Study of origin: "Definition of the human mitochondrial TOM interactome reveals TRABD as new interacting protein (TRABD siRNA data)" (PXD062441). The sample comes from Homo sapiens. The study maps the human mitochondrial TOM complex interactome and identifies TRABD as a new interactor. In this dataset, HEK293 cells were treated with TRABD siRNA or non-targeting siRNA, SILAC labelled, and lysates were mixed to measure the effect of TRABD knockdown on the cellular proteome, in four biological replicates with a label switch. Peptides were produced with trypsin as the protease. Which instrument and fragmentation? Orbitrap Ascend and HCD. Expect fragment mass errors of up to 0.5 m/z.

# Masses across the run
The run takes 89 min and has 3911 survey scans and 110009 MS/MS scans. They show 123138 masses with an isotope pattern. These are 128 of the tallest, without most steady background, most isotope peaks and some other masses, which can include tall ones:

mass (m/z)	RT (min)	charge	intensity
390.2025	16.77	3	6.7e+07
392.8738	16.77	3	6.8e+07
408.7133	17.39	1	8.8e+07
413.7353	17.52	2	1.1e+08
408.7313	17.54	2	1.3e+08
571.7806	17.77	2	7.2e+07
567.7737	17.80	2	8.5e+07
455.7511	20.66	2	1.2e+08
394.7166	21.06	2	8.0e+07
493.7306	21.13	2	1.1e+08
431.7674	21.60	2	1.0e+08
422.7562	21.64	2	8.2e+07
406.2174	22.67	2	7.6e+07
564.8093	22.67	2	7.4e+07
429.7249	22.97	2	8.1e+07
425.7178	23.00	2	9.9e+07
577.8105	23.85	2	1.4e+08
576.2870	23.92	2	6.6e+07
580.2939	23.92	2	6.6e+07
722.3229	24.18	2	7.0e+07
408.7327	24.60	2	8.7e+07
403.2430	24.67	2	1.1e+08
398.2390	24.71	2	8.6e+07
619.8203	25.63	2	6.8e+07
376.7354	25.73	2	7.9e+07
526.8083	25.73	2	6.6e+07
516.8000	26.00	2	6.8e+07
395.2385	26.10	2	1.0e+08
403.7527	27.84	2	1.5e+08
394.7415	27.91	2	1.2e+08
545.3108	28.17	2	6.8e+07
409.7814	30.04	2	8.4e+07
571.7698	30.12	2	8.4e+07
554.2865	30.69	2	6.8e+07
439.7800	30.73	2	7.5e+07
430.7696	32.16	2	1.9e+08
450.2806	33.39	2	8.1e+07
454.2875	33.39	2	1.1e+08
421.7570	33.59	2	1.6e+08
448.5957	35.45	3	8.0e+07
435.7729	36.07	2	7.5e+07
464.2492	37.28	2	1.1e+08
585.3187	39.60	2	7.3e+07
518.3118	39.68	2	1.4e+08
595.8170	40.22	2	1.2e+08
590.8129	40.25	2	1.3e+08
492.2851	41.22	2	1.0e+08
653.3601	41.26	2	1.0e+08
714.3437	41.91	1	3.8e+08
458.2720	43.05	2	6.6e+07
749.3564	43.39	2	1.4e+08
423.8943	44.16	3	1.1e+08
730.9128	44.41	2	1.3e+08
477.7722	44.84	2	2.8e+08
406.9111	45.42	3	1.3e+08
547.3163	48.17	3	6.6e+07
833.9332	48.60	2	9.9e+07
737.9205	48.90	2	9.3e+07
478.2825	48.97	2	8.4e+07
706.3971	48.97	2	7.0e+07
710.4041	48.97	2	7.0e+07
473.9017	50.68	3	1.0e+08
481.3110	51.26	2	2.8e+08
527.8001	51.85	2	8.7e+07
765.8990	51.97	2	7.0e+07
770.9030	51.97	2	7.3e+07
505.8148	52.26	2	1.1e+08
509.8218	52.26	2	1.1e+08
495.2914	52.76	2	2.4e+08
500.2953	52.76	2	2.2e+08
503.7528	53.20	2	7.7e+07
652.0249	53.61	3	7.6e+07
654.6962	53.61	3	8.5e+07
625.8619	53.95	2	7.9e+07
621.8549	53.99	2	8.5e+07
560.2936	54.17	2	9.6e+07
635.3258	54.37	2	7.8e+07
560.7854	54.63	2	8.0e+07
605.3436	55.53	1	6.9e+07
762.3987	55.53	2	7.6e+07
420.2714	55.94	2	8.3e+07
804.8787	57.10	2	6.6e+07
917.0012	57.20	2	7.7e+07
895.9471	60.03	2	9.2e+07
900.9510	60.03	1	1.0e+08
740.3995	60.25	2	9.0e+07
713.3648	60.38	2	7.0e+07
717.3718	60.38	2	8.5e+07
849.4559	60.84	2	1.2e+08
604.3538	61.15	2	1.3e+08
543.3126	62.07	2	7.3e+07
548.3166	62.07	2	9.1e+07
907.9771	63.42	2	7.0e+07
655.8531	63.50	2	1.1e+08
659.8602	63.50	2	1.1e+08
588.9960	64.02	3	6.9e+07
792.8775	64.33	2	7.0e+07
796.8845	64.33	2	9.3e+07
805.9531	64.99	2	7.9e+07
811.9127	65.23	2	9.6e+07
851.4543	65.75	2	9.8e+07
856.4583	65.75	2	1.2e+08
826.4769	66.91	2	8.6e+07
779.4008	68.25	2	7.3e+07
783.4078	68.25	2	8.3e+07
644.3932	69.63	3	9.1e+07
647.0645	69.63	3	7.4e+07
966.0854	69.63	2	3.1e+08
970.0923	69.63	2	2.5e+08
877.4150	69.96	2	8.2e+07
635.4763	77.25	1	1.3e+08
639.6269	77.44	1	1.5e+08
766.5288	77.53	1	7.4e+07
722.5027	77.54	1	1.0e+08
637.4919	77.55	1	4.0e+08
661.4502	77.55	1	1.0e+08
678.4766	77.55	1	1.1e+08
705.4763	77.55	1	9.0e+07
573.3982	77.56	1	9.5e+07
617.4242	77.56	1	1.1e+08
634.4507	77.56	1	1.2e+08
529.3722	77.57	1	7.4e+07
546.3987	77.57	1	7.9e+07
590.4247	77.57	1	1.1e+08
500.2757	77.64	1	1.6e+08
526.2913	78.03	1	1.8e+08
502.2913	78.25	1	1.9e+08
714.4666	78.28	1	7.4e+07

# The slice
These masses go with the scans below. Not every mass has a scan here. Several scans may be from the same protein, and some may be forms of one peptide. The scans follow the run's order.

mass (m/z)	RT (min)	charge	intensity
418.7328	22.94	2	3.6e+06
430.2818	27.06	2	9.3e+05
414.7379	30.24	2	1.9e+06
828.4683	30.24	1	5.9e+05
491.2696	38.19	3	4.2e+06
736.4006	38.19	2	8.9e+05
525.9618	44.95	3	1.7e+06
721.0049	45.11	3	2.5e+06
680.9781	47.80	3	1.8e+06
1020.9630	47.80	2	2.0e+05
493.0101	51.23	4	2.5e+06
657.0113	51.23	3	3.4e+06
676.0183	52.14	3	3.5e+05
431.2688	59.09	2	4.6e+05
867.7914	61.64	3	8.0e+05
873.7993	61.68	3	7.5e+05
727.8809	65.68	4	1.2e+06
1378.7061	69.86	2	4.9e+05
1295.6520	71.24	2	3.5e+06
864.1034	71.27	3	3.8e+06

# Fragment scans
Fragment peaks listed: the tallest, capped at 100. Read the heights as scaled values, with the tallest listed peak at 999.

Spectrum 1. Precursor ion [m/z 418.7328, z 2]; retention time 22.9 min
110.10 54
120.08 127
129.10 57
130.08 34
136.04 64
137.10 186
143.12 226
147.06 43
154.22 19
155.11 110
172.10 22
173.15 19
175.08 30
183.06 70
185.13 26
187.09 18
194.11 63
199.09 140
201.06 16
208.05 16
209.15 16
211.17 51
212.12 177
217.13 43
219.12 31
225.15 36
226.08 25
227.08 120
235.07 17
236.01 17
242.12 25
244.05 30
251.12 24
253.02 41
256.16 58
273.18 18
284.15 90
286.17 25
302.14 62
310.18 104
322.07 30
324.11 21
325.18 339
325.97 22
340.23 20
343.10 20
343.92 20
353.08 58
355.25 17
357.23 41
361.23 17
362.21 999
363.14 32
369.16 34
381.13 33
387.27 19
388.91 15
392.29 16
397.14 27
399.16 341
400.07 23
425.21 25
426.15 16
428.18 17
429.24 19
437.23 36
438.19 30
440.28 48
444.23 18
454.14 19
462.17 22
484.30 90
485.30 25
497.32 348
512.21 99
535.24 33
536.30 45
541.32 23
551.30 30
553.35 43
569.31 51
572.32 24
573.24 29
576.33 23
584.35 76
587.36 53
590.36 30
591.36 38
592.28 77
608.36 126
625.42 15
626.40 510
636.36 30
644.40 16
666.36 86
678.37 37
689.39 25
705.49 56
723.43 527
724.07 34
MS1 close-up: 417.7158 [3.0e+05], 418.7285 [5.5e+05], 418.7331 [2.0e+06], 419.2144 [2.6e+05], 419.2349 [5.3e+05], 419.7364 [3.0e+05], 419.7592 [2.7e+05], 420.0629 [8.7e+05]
Peptide: LPEGDLGK[+8.0142] 99%
From: Eukaryotic translation initiation factor 5A-1 (EIF5A, P63241) (or a close relative)
Identified fragments: 137.10: y1-H2O; 155.11: y1; 183.06: a2; 211.17: b2; 212.12: y2; 322.07: b3-H2O; 325.18: y3; 362.21: y7^2; 397.14: b4; 440.28: y4; 497.32: y5; 512.21: b5; 626.40: y6; 723.43: y7

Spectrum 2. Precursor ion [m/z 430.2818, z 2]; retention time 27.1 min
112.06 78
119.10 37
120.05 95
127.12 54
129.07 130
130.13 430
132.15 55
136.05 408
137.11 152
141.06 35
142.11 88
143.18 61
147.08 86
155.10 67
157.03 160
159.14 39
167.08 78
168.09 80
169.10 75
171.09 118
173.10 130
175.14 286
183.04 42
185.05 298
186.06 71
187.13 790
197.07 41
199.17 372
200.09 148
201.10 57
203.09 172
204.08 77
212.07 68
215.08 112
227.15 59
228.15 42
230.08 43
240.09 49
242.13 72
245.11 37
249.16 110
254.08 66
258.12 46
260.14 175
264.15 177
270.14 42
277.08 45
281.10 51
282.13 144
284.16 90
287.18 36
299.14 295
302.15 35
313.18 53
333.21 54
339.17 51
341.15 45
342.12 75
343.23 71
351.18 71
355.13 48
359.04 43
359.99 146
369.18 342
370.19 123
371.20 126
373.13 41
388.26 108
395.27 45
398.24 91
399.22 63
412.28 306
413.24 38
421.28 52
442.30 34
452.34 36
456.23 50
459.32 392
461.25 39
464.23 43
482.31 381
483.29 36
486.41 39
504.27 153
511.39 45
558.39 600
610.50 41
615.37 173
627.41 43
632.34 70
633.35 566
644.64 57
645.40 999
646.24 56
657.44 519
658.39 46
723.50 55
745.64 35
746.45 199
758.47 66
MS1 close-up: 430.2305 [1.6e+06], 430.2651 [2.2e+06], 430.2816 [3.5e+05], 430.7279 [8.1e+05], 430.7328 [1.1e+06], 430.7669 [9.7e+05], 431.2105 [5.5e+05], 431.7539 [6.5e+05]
Peptide: TLSPGK[+8.0142]LK[+8.0142] 98%
From: Methylcytosine dioxygenase TET1 (TET1, Q8NFU7)
Identified fragments: 155.10: y1; 187.13: a2; 197.07: b2-H2O; 215.08: b2; 284.16: b3-H2O; 302.15: b3; 456.23: b5; 461.25: y4; 558.39: y5; 627.41: y6-H2O; 645.40: y6; 646.24: y6 13C; 758.47: y7

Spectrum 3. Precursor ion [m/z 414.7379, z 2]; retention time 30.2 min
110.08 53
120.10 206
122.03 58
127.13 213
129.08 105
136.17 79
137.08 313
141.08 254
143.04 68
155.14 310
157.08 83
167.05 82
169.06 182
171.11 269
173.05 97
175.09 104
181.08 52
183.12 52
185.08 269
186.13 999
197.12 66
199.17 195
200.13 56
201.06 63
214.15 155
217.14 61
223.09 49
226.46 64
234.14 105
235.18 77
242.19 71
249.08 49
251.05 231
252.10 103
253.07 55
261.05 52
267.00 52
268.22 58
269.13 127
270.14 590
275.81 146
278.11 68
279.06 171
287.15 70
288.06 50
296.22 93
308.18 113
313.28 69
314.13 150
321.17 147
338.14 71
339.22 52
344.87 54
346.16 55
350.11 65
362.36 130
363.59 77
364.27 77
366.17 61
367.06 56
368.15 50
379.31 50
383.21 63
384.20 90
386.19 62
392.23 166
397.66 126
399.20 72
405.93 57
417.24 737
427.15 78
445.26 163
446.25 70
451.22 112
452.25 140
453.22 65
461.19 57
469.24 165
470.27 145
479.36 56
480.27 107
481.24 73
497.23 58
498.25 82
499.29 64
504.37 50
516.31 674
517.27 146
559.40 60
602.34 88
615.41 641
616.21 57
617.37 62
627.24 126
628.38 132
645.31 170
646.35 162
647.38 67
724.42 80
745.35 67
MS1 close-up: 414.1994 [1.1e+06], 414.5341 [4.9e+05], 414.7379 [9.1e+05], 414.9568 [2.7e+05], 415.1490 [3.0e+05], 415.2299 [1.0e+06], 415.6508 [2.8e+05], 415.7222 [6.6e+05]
Peptide: NVVVFDK[+8.0142] 99%
From: Pre-mRNA-processing factor 19 (PRPF19, Q9UMS4) (or a close relative)
Identified fragments: 120.10: immonium F; 137.08: y1-H2O; 155.14: y1; 186.13: a2; 197.12: b2-NH3; 214.15: b2; 270.14: y2; 296.22: b3-NH3; 308.18: y5^2; 313.28: b3; 399.20: y3-H2O; 417.24: y3; 516.31: y4; 517.27: y4 13C; 559.40: b5; 615.41: y5

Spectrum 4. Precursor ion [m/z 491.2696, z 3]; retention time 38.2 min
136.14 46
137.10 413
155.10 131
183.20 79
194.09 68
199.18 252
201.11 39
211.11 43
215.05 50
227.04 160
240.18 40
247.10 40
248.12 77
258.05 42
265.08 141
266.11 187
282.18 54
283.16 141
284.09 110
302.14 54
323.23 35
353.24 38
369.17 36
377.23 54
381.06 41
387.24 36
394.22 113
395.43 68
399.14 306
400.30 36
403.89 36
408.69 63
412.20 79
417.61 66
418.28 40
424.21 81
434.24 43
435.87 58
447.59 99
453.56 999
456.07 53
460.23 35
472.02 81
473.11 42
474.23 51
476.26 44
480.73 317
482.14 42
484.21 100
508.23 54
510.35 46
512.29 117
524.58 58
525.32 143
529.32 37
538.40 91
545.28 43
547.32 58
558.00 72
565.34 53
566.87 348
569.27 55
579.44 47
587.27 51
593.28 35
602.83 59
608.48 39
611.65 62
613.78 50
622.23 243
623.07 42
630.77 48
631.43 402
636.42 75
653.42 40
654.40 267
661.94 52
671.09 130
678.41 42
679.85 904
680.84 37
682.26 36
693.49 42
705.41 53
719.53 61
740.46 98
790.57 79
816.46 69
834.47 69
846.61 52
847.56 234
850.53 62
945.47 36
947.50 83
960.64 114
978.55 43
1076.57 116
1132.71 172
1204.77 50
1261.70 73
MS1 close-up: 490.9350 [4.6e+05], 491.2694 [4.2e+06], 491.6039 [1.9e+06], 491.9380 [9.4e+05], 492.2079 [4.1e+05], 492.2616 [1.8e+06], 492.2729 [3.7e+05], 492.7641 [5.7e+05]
Relative to scan 1, the neutral mass is about 635.34 Da heavier. The peaks in common include scan 1's b2, b5 and y1. Moved by the same mass, divided by the ion's charge: that scan's y2 to 847.56 (y7 here), y3 to 960.64 (y8 here), y5 to 1132.71 (y10 here), y6 to 1261.70 (y11 here), y7^2 to 679.85 (y12^2 here).
Peptide: LPEGDLGK[+8.0142]EIEQK[+8.0142] 99%
From: Eukaryotic translation initiation factor 5A-1 (EIF5A, P63241) (or a close relative)
Identified fragments: 137.10: y1-H2O; 155.10: y1; 183.20: a2; 199.18: b4^2; 211.11: b2; 266.11: y2-NH3; 283.16: y2; 394.22: y3-H2O; 412.20: y3; 424.21: y7^2; 453.56: y12^3; 472.02: y8-H2O^2; 480.73: y8^2; 484.21: a5; 512.29: b5; 525.32: y4; 538.40: y9^2; 566.87: y10^2; 631.43: y11^2; 636.42: y5-H2O; 654.40: y5; 671.09: y12-H2O^2; 679.85: y12^2; 790.57: y6; 847.56: y7; 947.50: b9; 960.64: y8; 1132.71: y10; 1261.70: y11

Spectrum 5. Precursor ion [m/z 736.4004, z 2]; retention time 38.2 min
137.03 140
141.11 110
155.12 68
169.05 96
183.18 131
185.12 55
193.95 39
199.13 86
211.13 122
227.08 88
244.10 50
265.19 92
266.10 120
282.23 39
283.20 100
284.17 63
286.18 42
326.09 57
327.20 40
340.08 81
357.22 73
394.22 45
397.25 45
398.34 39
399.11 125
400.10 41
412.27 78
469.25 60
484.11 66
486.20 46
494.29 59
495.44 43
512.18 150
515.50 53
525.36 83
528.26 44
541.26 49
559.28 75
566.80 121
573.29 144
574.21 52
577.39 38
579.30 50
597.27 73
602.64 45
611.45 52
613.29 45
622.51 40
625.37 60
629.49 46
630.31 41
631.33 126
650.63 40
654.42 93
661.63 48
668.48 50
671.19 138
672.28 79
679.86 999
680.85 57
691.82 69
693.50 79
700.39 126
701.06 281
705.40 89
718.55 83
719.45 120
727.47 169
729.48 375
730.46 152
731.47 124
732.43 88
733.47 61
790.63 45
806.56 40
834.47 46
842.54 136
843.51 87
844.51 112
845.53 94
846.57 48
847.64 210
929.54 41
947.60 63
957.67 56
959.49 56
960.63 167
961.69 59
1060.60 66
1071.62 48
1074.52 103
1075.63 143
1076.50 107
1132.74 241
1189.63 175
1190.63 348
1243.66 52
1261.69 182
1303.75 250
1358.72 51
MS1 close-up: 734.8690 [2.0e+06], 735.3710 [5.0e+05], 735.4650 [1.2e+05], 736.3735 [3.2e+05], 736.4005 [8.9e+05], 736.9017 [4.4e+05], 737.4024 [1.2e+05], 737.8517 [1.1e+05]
The same neutral mass as scan 4, in a different charge state and at about the same time. Recurring here: that scan's y5, y7, y8, y10, y10^2, y11, y11^2 and y12^2.
Peptide: LPEGDLGK[+8.0142]EIEQK[+8.0142] 99%
From: Eukaryotic translation initiation factor 5A-1 (EIF5A, P63241) (or a close relative)
Identified fragments: 155.12: y1; 183.18: a2; 211.13: b2; 265.19: y2-H2O; 266.10: y2-NH3; 283.20: y2; 340.08: b3; 394.22: y3-H2O; 397.25: b4; 412.27: y3; 494.29: b5-H2O; 512.18: b5; 525.36: y4; 566.80: y10^2; 625.37: b6; 631.33: y11^2; 654.42: y5; 679.86: y12^2; 727.47: precursor-H2O^2; 847.64: y7; 929.54: b9-H2O; 947.60: b9; 960.63: y8; 961.69: y8 13C; 1060.60: b10; 1075.63: y9; 1076.50: y9 13C; 1132.74: y10; 1189.63: b11; 1243.66: y11-H2O; 1261.69: y11; 1358.72: y12

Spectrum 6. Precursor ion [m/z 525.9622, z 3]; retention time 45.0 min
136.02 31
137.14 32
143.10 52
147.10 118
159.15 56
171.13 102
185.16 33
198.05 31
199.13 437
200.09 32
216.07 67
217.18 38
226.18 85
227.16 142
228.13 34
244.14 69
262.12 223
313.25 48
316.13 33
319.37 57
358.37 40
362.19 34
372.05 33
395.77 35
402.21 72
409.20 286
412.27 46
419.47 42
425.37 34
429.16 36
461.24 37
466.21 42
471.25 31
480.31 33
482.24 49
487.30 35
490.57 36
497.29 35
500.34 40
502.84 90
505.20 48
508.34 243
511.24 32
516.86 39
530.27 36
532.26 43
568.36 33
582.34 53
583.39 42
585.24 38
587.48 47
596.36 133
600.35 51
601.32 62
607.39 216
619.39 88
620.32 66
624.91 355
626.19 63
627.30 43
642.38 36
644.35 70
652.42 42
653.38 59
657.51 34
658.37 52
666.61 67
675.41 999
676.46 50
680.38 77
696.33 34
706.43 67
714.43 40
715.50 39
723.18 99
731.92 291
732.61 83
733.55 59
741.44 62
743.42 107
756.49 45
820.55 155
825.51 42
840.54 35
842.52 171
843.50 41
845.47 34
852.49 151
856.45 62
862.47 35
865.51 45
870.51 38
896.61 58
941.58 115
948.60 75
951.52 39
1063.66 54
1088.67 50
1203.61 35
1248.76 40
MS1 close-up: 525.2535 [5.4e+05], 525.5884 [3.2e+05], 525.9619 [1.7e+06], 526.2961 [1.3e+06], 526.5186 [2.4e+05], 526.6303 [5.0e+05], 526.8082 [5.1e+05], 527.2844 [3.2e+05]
Peptide: ILTGGADKNVVVFDK 99%
From: Pre-mRNA-processing factor 19 (PRPF19, Q9UMS4)
Identified fragments: 147.10: y1; 199.13: a2; 227.16: b2; 244.14: y2-H2O; 262.12: y2; 409.20: y3; 508.34: y4; 596.36: y11^2; 607.39: y5; 624.91: y12^2; 675.41: y13^2; 706.43: y6; 731.92: y14^2; 756.49: b8; 820.55: y7; 842.52: a9; 852.49: b9-H2O; 870.51: b9; 941.58: a10; 948.60: y8; 951.52: b10-H2O; 1063.66: y9; 1248.76: y12

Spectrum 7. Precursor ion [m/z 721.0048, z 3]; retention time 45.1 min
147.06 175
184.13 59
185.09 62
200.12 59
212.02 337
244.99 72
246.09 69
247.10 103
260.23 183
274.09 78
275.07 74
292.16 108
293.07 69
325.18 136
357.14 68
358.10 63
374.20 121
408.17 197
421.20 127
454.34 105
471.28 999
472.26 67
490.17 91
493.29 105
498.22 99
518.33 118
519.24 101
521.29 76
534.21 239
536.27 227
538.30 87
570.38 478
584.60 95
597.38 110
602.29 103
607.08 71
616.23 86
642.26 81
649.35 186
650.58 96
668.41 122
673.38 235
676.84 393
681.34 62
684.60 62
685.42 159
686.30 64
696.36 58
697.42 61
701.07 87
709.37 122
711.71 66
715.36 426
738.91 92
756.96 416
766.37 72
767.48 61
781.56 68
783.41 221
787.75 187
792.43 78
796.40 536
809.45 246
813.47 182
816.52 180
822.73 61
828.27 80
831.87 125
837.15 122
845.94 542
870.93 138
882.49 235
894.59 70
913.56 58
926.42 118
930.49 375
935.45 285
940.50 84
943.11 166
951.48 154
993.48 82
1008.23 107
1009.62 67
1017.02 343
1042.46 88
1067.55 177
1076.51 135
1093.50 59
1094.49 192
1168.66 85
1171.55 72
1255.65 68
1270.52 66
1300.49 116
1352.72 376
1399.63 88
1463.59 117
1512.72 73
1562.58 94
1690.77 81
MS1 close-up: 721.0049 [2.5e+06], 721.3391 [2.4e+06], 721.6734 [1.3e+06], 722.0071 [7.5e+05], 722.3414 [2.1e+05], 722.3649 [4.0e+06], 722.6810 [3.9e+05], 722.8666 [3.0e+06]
Peptide: KYEDIC[+57.0215]PSTHNMDVPNIK 99%
From: Eukaryotic translation initiation factor 5A-1 (EIF5A, P63241) (or a close relative)
Identified fragments: 147.06: y1; 260.23: y2; 274.09: b2-H2O; 292.16: b2; 325.18: b5^2; 374.20: y3; 421.20: b3; 454.34: y4-NH3; 471.28: y4; 472.26: y4 13C; 518.33: b4-H2O; 534.21: y9^2; 536.27: b4; 570.38: y5; 616.23: b10^2; 649.35: b5; 673.38: b11^2; 676.84: y12^2; 685.42: y6; 686.30: y6 13C; 715.36: precursor-H2O^3; 738.91: b12^2; 756.96: y13^2; 792.43: b6-NH3; 796.40: b13^2; 809.45: b6; 813.47: y14^2; 816.52: y7; 845.94: b14^2; 870.93: y15^2; 894.59: b15^2; 913.56: y8-NH3; 926.42: y16-H2O^2; 930.49: y8; 935.45: y16^2; 951.48: b16^2; 993.48: b8; 1008.23: b17^2 or y17-H2O^2; 1017.02: y17^2; 1067.55: y9; 1076.51: b9-H2O; 1094.49: b9; 1168.66: y10; 1255.65: y11; 1352.72: y12; 1512.72: y13; 1690.77: b14

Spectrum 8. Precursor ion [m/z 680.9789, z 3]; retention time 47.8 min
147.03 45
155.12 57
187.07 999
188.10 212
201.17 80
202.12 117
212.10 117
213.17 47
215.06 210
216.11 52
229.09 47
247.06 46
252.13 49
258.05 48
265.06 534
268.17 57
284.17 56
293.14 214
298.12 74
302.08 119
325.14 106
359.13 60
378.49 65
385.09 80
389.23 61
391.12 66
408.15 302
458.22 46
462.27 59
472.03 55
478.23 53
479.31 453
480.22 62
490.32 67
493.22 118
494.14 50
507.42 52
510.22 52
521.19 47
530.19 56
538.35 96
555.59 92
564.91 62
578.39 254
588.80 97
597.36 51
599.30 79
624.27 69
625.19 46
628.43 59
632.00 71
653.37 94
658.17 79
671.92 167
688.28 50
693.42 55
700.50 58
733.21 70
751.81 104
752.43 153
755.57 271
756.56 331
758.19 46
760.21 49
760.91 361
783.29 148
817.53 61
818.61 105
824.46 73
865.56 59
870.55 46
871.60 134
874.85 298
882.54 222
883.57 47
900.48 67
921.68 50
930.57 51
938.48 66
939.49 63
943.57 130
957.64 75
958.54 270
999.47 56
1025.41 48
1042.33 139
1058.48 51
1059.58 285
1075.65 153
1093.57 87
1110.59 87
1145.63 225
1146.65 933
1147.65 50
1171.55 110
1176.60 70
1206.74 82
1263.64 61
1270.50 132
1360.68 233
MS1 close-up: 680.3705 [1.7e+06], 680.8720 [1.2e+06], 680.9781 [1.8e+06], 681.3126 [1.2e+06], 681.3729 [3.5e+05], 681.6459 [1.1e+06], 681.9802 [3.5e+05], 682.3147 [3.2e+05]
Peptide: YEDIC[+57.0215]PSTHNMDVPNIK[+8.0142] 99%
From: Eukaryotic translation initiation factor 5A-1 (EIF5A, P63241) (or a close relative)
Identified fragments: 155.12: y1; 265.06: a2; 268.17: y2; 293.14: b2; 408.15: b3; 462.27: y4-NH3; 479.31: y4; 480.22: y4 13C; 493.22: a4; 521.19: b4; 538.35: y9^2; 578.39: y5; 588.80: y10^2; 671.92: y12-H2O^2; 693.42: y6; 751.81: y13-H2O^2; 760.91: y13^2; 817.53: y14^2; 824.46: y7; 874.85: y15^2; 938.48: y8; 1058.48: y9-NH3; 1075.65: y9; 1176.60: y10; 1263.64: y11; 1360.68: y12

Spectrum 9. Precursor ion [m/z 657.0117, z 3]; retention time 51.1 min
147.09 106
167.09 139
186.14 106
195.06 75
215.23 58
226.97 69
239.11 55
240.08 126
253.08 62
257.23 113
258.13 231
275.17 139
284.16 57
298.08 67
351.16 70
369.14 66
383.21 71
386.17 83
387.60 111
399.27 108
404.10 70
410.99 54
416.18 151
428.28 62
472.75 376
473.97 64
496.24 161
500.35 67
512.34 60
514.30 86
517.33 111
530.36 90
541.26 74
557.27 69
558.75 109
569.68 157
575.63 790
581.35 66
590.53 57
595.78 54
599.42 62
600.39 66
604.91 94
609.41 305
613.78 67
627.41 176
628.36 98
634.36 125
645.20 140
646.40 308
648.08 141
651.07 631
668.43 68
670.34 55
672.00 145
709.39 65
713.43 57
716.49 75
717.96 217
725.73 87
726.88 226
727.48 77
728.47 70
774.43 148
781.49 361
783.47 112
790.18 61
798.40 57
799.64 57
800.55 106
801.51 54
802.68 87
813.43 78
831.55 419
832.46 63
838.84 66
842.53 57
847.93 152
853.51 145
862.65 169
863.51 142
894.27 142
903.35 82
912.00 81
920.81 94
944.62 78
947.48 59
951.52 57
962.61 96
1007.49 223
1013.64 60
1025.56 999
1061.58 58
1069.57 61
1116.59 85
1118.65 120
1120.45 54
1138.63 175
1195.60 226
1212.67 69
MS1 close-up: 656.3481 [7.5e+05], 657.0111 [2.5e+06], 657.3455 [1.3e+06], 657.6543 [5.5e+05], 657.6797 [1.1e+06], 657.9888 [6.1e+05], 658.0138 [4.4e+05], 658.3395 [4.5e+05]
Peptide: EDLRLPEGDLGKEIEQK 99%
From: Eukaryotic translation initiation factor 5A-1 (EIF5A, P63241) (or a close relative)
Identified fragments: 147.09: y1; 257.23: y2-H2O; 258.13: y2-NH3 or b4^2; 275.17: y2; 416.18: y11^3 or y7^2; 472.75: y8^2; 496.24: b4-H2O; 500.35: y4-NH3; 514.30: b4; 517.33: y4; 530.36: y9^2; 558.75: y10^2; 575.63: y15^3; 599.42: a5; 609.41: b5-H2O; 627.41: b5; 646.40: y5; 651.07: precursor-H2O^3; 672.00: y12^2; 717.96: b13-H2O^2; 726.88: b13^2; 774.43: y6; 783.47: b14^2; 831.55: y7; 832.46: y7 13C; 847.93: b15^2; 853.51: b7; 920.81: y16^2; 944.62: y8; 1007.49: b9-H2O; 1025.56: b9; 1116.59: y10; 1138.63: b10; 1195.60: b11

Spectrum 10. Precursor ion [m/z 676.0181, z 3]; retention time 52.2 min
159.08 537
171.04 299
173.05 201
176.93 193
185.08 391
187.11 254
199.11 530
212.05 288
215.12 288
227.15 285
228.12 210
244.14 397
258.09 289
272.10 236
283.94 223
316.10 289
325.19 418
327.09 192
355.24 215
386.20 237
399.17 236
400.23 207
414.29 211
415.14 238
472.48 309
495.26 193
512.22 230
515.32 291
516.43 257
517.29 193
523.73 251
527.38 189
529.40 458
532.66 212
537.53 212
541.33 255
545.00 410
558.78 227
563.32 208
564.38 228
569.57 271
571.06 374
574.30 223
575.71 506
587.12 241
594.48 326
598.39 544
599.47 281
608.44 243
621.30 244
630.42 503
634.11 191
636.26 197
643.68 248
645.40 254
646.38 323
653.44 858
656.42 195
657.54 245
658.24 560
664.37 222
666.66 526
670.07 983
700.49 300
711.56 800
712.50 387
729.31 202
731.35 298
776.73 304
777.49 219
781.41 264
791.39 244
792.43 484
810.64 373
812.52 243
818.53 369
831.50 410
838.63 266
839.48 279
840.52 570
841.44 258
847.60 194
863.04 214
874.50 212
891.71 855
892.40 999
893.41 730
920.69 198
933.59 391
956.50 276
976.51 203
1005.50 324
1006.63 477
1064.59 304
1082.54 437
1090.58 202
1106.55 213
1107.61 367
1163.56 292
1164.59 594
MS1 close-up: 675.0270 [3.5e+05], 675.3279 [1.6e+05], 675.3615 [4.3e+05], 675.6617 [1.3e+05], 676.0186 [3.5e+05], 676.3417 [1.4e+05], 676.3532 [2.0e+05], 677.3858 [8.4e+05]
Relative to scan 9, the neutral mass is about 57.02 Da heavier. Shared peaks include scan 9's y5, y7, y10^2 and y16^2. Shifted by that mass: that scan's b9 to 1082.54.
Peptide: [+57.0215]-EDLRLPEGDLGKEIEQK 85%; alternatively other 15%
From: Eukaryotic translation initiation factor 5A-1 (EIF5A, P63241) (or a close relative)
Identified fragments: 159.08: a1; 187.11: b1; 386.20: y3-H2O; 415.14: b3; 558.78: y10^2; 598.39: b10^2; 646.38: y5; 670.07: precursor-H2O^3; 781.41: b6; 831.50: y7; 863.04: y15^2; 920.69: y16^2; 1082.54: b9

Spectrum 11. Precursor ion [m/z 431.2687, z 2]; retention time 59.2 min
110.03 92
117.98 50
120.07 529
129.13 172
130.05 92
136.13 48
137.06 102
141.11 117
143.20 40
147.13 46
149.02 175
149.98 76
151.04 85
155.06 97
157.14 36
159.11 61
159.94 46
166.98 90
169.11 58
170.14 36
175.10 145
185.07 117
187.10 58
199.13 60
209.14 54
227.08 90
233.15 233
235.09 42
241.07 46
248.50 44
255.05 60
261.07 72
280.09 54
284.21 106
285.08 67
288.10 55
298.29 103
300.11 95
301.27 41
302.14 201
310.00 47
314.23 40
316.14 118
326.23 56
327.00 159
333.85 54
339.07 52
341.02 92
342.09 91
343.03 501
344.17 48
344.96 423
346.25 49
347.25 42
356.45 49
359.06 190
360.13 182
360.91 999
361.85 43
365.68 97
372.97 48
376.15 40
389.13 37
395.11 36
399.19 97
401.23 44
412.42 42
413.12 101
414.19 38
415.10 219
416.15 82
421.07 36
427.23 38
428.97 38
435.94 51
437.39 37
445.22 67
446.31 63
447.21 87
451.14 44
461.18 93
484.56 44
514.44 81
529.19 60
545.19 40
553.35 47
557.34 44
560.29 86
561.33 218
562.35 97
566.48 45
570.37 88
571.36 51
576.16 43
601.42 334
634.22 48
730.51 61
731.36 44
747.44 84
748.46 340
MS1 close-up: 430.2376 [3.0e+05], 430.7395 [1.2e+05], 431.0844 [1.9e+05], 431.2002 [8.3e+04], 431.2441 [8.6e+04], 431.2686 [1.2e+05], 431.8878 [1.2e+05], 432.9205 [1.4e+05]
Peptide: LFSVIFK[+8.0142] 99%
From: 4'-phosphopantetheine phosphatase (PANK4, Q9NVE7)
Identified fragments: 120.07: immonium F; 137.06: y1-H2O; 155.06: y1; 233.15: a2; 261.07: b2; 284.21: y2-H2O; 302.14: y2; 415.10: y3; 416.15: y3 13C; 447.21: b4; 514.44: y4; 560.29: b5; 601.42: y5; 730.51: y6-H2O; 748.46: y6

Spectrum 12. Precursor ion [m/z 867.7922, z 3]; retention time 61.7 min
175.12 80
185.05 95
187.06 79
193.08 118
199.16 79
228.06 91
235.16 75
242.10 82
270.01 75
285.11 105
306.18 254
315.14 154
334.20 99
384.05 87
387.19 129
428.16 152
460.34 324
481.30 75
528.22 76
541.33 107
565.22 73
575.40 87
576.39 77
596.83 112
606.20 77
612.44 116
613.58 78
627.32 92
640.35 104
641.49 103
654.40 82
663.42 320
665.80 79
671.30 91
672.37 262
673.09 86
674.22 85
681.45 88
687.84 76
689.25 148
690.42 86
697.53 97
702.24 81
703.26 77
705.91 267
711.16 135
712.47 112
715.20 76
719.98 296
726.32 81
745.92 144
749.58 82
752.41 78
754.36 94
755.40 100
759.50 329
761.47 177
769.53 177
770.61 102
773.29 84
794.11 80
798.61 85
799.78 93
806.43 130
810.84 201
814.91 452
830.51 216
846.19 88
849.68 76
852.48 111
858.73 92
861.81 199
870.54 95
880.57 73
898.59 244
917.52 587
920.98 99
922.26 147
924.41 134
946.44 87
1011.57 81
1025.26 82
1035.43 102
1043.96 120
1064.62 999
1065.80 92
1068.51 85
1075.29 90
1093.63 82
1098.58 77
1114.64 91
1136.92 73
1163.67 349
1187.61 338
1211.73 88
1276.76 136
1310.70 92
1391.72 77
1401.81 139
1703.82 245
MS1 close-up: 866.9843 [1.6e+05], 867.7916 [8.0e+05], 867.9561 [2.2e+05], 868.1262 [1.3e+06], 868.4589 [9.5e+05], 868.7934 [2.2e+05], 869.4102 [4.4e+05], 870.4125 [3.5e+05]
Peptide: KVTSVVFHPSQDLVFSASPDATIR 98%
From: Pre-mRNA-processing factor 19 (PRPF19, Q9UMS4)
Identified fragments: 175.12: y1; 460.34: y4; 575.40: y5; 654.40: y6-H2O or b12-H2O^2; 663.42: b12^2; 672.37: y6; 711.16: b13-H2O^2; 719.98: b13^2; 759.50: y7; 761.47: b7; 769.53: b14^2; 830.51: y8; 852.48: y16^2; 861.81: precursor-H2O^3; 870.54: a8; 880.57: b8-H2O; 898.59: b8; 917.52: y9; 920.98: y17^2; 922.26: b17^2; 1043.96: y19^2; 1064.62: y10; 1065.80: y10 13C; 1093.63: y20^2; 1163.67: y11; 1187.61: y22^2; 1276.76: y12; 1391.72: y13; 1703.82: y16

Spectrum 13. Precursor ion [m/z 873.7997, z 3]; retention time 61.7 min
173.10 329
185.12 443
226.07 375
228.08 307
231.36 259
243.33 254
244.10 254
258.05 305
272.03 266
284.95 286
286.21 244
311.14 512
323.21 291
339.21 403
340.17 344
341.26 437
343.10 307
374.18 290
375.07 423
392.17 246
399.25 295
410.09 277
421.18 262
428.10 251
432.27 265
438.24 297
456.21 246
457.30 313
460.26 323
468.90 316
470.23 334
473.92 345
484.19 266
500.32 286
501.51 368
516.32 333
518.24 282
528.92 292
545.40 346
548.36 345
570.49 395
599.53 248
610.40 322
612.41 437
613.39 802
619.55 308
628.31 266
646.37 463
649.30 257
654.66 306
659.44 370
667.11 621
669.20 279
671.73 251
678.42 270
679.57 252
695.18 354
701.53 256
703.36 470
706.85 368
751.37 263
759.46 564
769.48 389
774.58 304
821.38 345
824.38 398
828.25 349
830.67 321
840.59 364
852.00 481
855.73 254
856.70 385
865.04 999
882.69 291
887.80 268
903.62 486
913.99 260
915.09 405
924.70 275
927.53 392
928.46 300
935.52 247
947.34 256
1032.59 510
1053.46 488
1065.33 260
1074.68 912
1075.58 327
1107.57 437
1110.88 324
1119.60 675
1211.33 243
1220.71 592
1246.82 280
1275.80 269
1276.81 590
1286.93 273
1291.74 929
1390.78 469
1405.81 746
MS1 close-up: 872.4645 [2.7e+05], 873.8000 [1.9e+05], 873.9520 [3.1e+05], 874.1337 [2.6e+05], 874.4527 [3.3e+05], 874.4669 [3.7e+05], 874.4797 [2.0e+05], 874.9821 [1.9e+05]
Peptide: K[+8.0142]VTSVVFHPSQDLVFSASPDATIR[+10.0083] 55%; alternatively other 45%
From: Pre-mRNA-processing factor 19 (PRPF19, Q9UMS4), if the peptide is right
Identified fragments: 185.12: y1; 399.25: y3; 470.23: y4; 701.53: y13^2; 751.37: y7-H2O or b7-H2O; 769.48: y7 or b7; 840.59: y8; 927.53: y9; 1074.68: y10; 1286.93: y12

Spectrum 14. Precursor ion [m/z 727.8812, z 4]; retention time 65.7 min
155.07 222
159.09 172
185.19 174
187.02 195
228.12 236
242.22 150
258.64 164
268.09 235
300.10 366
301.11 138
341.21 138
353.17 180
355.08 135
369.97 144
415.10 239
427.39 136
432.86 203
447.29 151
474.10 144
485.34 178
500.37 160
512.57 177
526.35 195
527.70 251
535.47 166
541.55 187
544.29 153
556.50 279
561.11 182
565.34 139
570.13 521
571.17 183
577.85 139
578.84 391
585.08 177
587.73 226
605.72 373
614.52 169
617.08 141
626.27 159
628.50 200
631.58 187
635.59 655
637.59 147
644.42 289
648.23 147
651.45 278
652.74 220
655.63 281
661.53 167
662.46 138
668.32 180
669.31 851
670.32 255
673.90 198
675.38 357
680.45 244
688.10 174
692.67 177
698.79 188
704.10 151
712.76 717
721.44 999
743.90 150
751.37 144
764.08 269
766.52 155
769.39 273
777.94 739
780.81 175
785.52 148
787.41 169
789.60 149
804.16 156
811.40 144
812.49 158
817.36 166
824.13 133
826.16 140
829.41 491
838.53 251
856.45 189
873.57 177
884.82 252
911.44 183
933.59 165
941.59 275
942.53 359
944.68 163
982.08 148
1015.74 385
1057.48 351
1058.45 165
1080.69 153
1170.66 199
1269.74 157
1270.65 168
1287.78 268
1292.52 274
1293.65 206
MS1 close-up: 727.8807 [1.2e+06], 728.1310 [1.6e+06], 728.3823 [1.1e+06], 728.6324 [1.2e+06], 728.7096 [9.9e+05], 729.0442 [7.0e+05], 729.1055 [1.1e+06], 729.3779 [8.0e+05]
Peptide: QVASHVGLHSASIPGILALDLC[+57.0215]PSDTNK[+8.0142] 99%
From: Pre-mRNA-processing factor 19 (PRPF19, Q9UMS4)
Identified fragments: 155.07: y1; 228.12: b2; 485.34: y4; 544.29: b11^2; 644.42: b13^2; 669.31: y6; 670.32: y6 13C; 721.44: b15^2; 777.94: b16^2; 811.40: y7-H2O or y15^2; 829.41: y7; 911.44: y17^2 or b9-H2O; 942.53: y8; 1057.48: y9; 1058.45: y9 13C; 1170.66: y10; 1269.74: b13-H2O; 1270.65: b13-NH3 or b25^2; 1287.78: b13

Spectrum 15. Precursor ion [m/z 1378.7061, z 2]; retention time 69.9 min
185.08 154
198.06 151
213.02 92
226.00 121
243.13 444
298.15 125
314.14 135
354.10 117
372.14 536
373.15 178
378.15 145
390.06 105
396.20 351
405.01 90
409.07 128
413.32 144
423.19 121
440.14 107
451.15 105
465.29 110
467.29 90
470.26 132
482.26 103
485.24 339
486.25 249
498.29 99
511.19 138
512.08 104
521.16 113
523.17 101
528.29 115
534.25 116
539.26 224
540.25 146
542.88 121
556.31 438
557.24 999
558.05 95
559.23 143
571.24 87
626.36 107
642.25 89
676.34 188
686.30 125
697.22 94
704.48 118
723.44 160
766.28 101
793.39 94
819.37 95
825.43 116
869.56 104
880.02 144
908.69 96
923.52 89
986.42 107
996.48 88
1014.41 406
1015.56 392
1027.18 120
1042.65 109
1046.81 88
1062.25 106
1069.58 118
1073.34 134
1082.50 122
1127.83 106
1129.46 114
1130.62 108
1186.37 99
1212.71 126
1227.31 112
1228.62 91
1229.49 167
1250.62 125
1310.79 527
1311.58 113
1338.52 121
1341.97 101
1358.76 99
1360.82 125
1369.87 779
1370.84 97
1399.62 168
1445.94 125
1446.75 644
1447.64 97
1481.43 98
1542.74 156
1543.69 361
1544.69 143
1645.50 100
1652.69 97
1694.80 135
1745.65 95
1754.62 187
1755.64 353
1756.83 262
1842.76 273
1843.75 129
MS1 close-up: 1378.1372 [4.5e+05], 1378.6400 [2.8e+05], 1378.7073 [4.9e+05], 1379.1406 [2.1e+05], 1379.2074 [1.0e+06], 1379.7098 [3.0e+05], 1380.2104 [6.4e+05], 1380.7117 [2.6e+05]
Peptide: R[+10.0083]NDFQLIGIQDGYLSLLQDSGEVR[+10.0083] 90%
From: Eukaryotic translation initiation factor 5A-1 (EIF5A, P63241)
Identified fragments: 185.08: y1; 378.15: b3-H2O; 396.20: b3; 413.32: y3; 470.26: y4; 539.26: y5-H2O; 557.24: y5; 558.05: y5 13C; 869.56: a7; 1310.79: b11; 1369.87: precursor-H2O^2; 1446.75: y13; 1447.64: y13 13C

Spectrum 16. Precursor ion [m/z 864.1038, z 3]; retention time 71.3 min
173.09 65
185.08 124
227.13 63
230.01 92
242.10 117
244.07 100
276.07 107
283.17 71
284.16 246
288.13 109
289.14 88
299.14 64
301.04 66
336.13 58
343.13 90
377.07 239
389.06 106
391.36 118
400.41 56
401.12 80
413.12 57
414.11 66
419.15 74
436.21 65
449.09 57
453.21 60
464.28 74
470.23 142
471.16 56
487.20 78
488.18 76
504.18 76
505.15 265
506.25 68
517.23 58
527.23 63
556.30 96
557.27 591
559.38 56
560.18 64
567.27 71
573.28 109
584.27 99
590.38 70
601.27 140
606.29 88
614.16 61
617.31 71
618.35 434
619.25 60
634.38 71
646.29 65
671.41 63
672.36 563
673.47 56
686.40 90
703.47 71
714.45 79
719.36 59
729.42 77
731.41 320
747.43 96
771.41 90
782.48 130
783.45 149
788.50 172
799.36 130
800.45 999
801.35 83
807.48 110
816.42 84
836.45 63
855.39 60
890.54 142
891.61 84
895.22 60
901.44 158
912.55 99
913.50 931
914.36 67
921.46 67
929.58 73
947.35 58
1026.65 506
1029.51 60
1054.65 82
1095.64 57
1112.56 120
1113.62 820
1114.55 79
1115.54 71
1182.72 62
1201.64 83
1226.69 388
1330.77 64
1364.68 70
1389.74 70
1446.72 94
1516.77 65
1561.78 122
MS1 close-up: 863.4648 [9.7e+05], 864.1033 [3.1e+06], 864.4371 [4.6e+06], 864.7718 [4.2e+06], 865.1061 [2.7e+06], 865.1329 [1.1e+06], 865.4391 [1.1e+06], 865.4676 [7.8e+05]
Relative to scan 15, this peptide measures about 166.11 Da lighter. Shared peaks include scan 15's y1, y3, y4, y5 and y13. Shifted by that mass: that scan's b3 to 230.01 (b2 here).
Peptide: NDFQLIGIQDGYLSLLQDSGEVR[+10.0083] 99%
From: Eukaryotic translation initiation factor 5A-1 (EIF5A, P63241)
Identified fragments: 185.08: y1; 230.01: b2; 284.16: y2; 377.07: b3; 413.12: y3; 453.21: y4-NH3; 470.23: y4; 471.16: y4 13C; 487.20: b4-H2O; 505.15: b4; 506.25: b4 13C; 557.27: y5; 601.27: b5-NH3 or b11^2; 618.35: b5; 619.25: b5 13C; 672.36: y6; 673.47: y6 13C; 686.40: y12-H2O^2; 714.45: b6-NH3; 731.41: b6; 771.41: b7-NH3; 788.50: b7; 800.45: y7; 801.35: y7 13C; 836.45: y15-H2O^2; 901.44: b8; 913.50: y8; 914.36: y8 13C; 1026.65: y9; 1029.51: b9; 1095.64: y10-H2O; 1113.62: y10; 1114.55: y10 13C; 1201.64: b11; 1226.69: y11; 1364.68: b12; 1389.74: y12; 1446.72: y13; 1561.78: y14

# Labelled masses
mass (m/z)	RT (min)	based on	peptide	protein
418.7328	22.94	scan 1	LPEGDLGK[+8.0142]	EIF5A (or a close relative)
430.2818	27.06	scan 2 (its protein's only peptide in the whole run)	TLSPGK[+8.0142]LK[+8.0142]	TET1 (rests on one peptide)
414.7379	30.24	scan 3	NVVVFDK[+8.0142]	PRPF19 (or a close relative)
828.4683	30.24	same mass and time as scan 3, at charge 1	NVVVFDK[+8.0142]	PRPF19 (or a close relative)
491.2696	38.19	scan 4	LPEGDLGK[+8.0142]EIEQK[+8.0142]	EIF5A (or a close relative)
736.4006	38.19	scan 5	LPEGDLGK[+8.0142]EIEQK[+8.0142]	EIF5A (or a close relative)
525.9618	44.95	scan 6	ILTGGADKNVVVFDK	PRPF19
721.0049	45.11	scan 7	KYEDIC[+57.0215]PSTHNMDVPNIK	EIF5A (or a close relative)
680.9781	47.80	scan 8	YEDIC[+57.0215]PSTHNMDVPNIK[+8.0142]	EIF5A (or a close relative)
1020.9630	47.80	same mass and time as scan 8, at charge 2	YEDIC[+57.0215]PSTHNMDVPNIK[+8.0142]	EIF5A (or a close relative)
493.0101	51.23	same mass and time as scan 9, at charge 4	EDLRLPEGDLGKEIEQK	EIF5A (or a close relative)
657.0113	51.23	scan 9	EDLRLPEGDLGKEIEQK	EIF5A (or a close relative)
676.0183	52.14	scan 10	[+57.0215]-EDLRLPEGDLGKEIEQK	EIF5A (or a close relative)
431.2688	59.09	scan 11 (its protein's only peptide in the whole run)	LFSVIFK[+8.0142]	PANK4 (rests on one peptide)
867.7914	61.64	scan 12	KVTSVVFHPSQDLVFSASPDATIR	PRPF19
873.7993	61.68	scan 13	K[+8.0142]VTSVVFHPSQDLVFSASPDATIR[+10.0083] (uncertain)	PRPF19, if the peptide is right
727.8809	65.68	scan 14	QVASHVGLHSASIPGILALDLC[+57.0215]PSDTNK[+8.0142]	PRPF19
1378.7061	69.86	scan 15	R[+10.0083]NDFQLIGIQDGYLSLLQDSGEVR[+10.0083]	EIF5A
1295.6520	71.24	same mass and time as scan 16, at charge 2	NDFQLIGIQDGYLSLLQDSGEVR[+10.0083]	EIF5A
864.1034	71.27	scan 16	NDFQLIGIQDGYLSLLQDSGEVR[+10.0083]	EIF5A

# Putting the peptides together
- Scans 1, 4, 5, 7, 8, 9, 10, 15 and 16: 7 peptides of Eukaryotic translation initiation factor 5A-1 (EIF5A, P63241). These scans cover residues 68-126 of its 154 residues. 5 of the peptides could also come from a close relative.
- Scans 3, 6, 12 and 14: 4 peptides of Pre-mRNA-processing factor 19 (PRPF19, Q9UMS4). These scans cover residues 209-251 and 266-289 of its 504 residues. 1 of the peptides could also come from a close relative. Scan 13 may belong here too.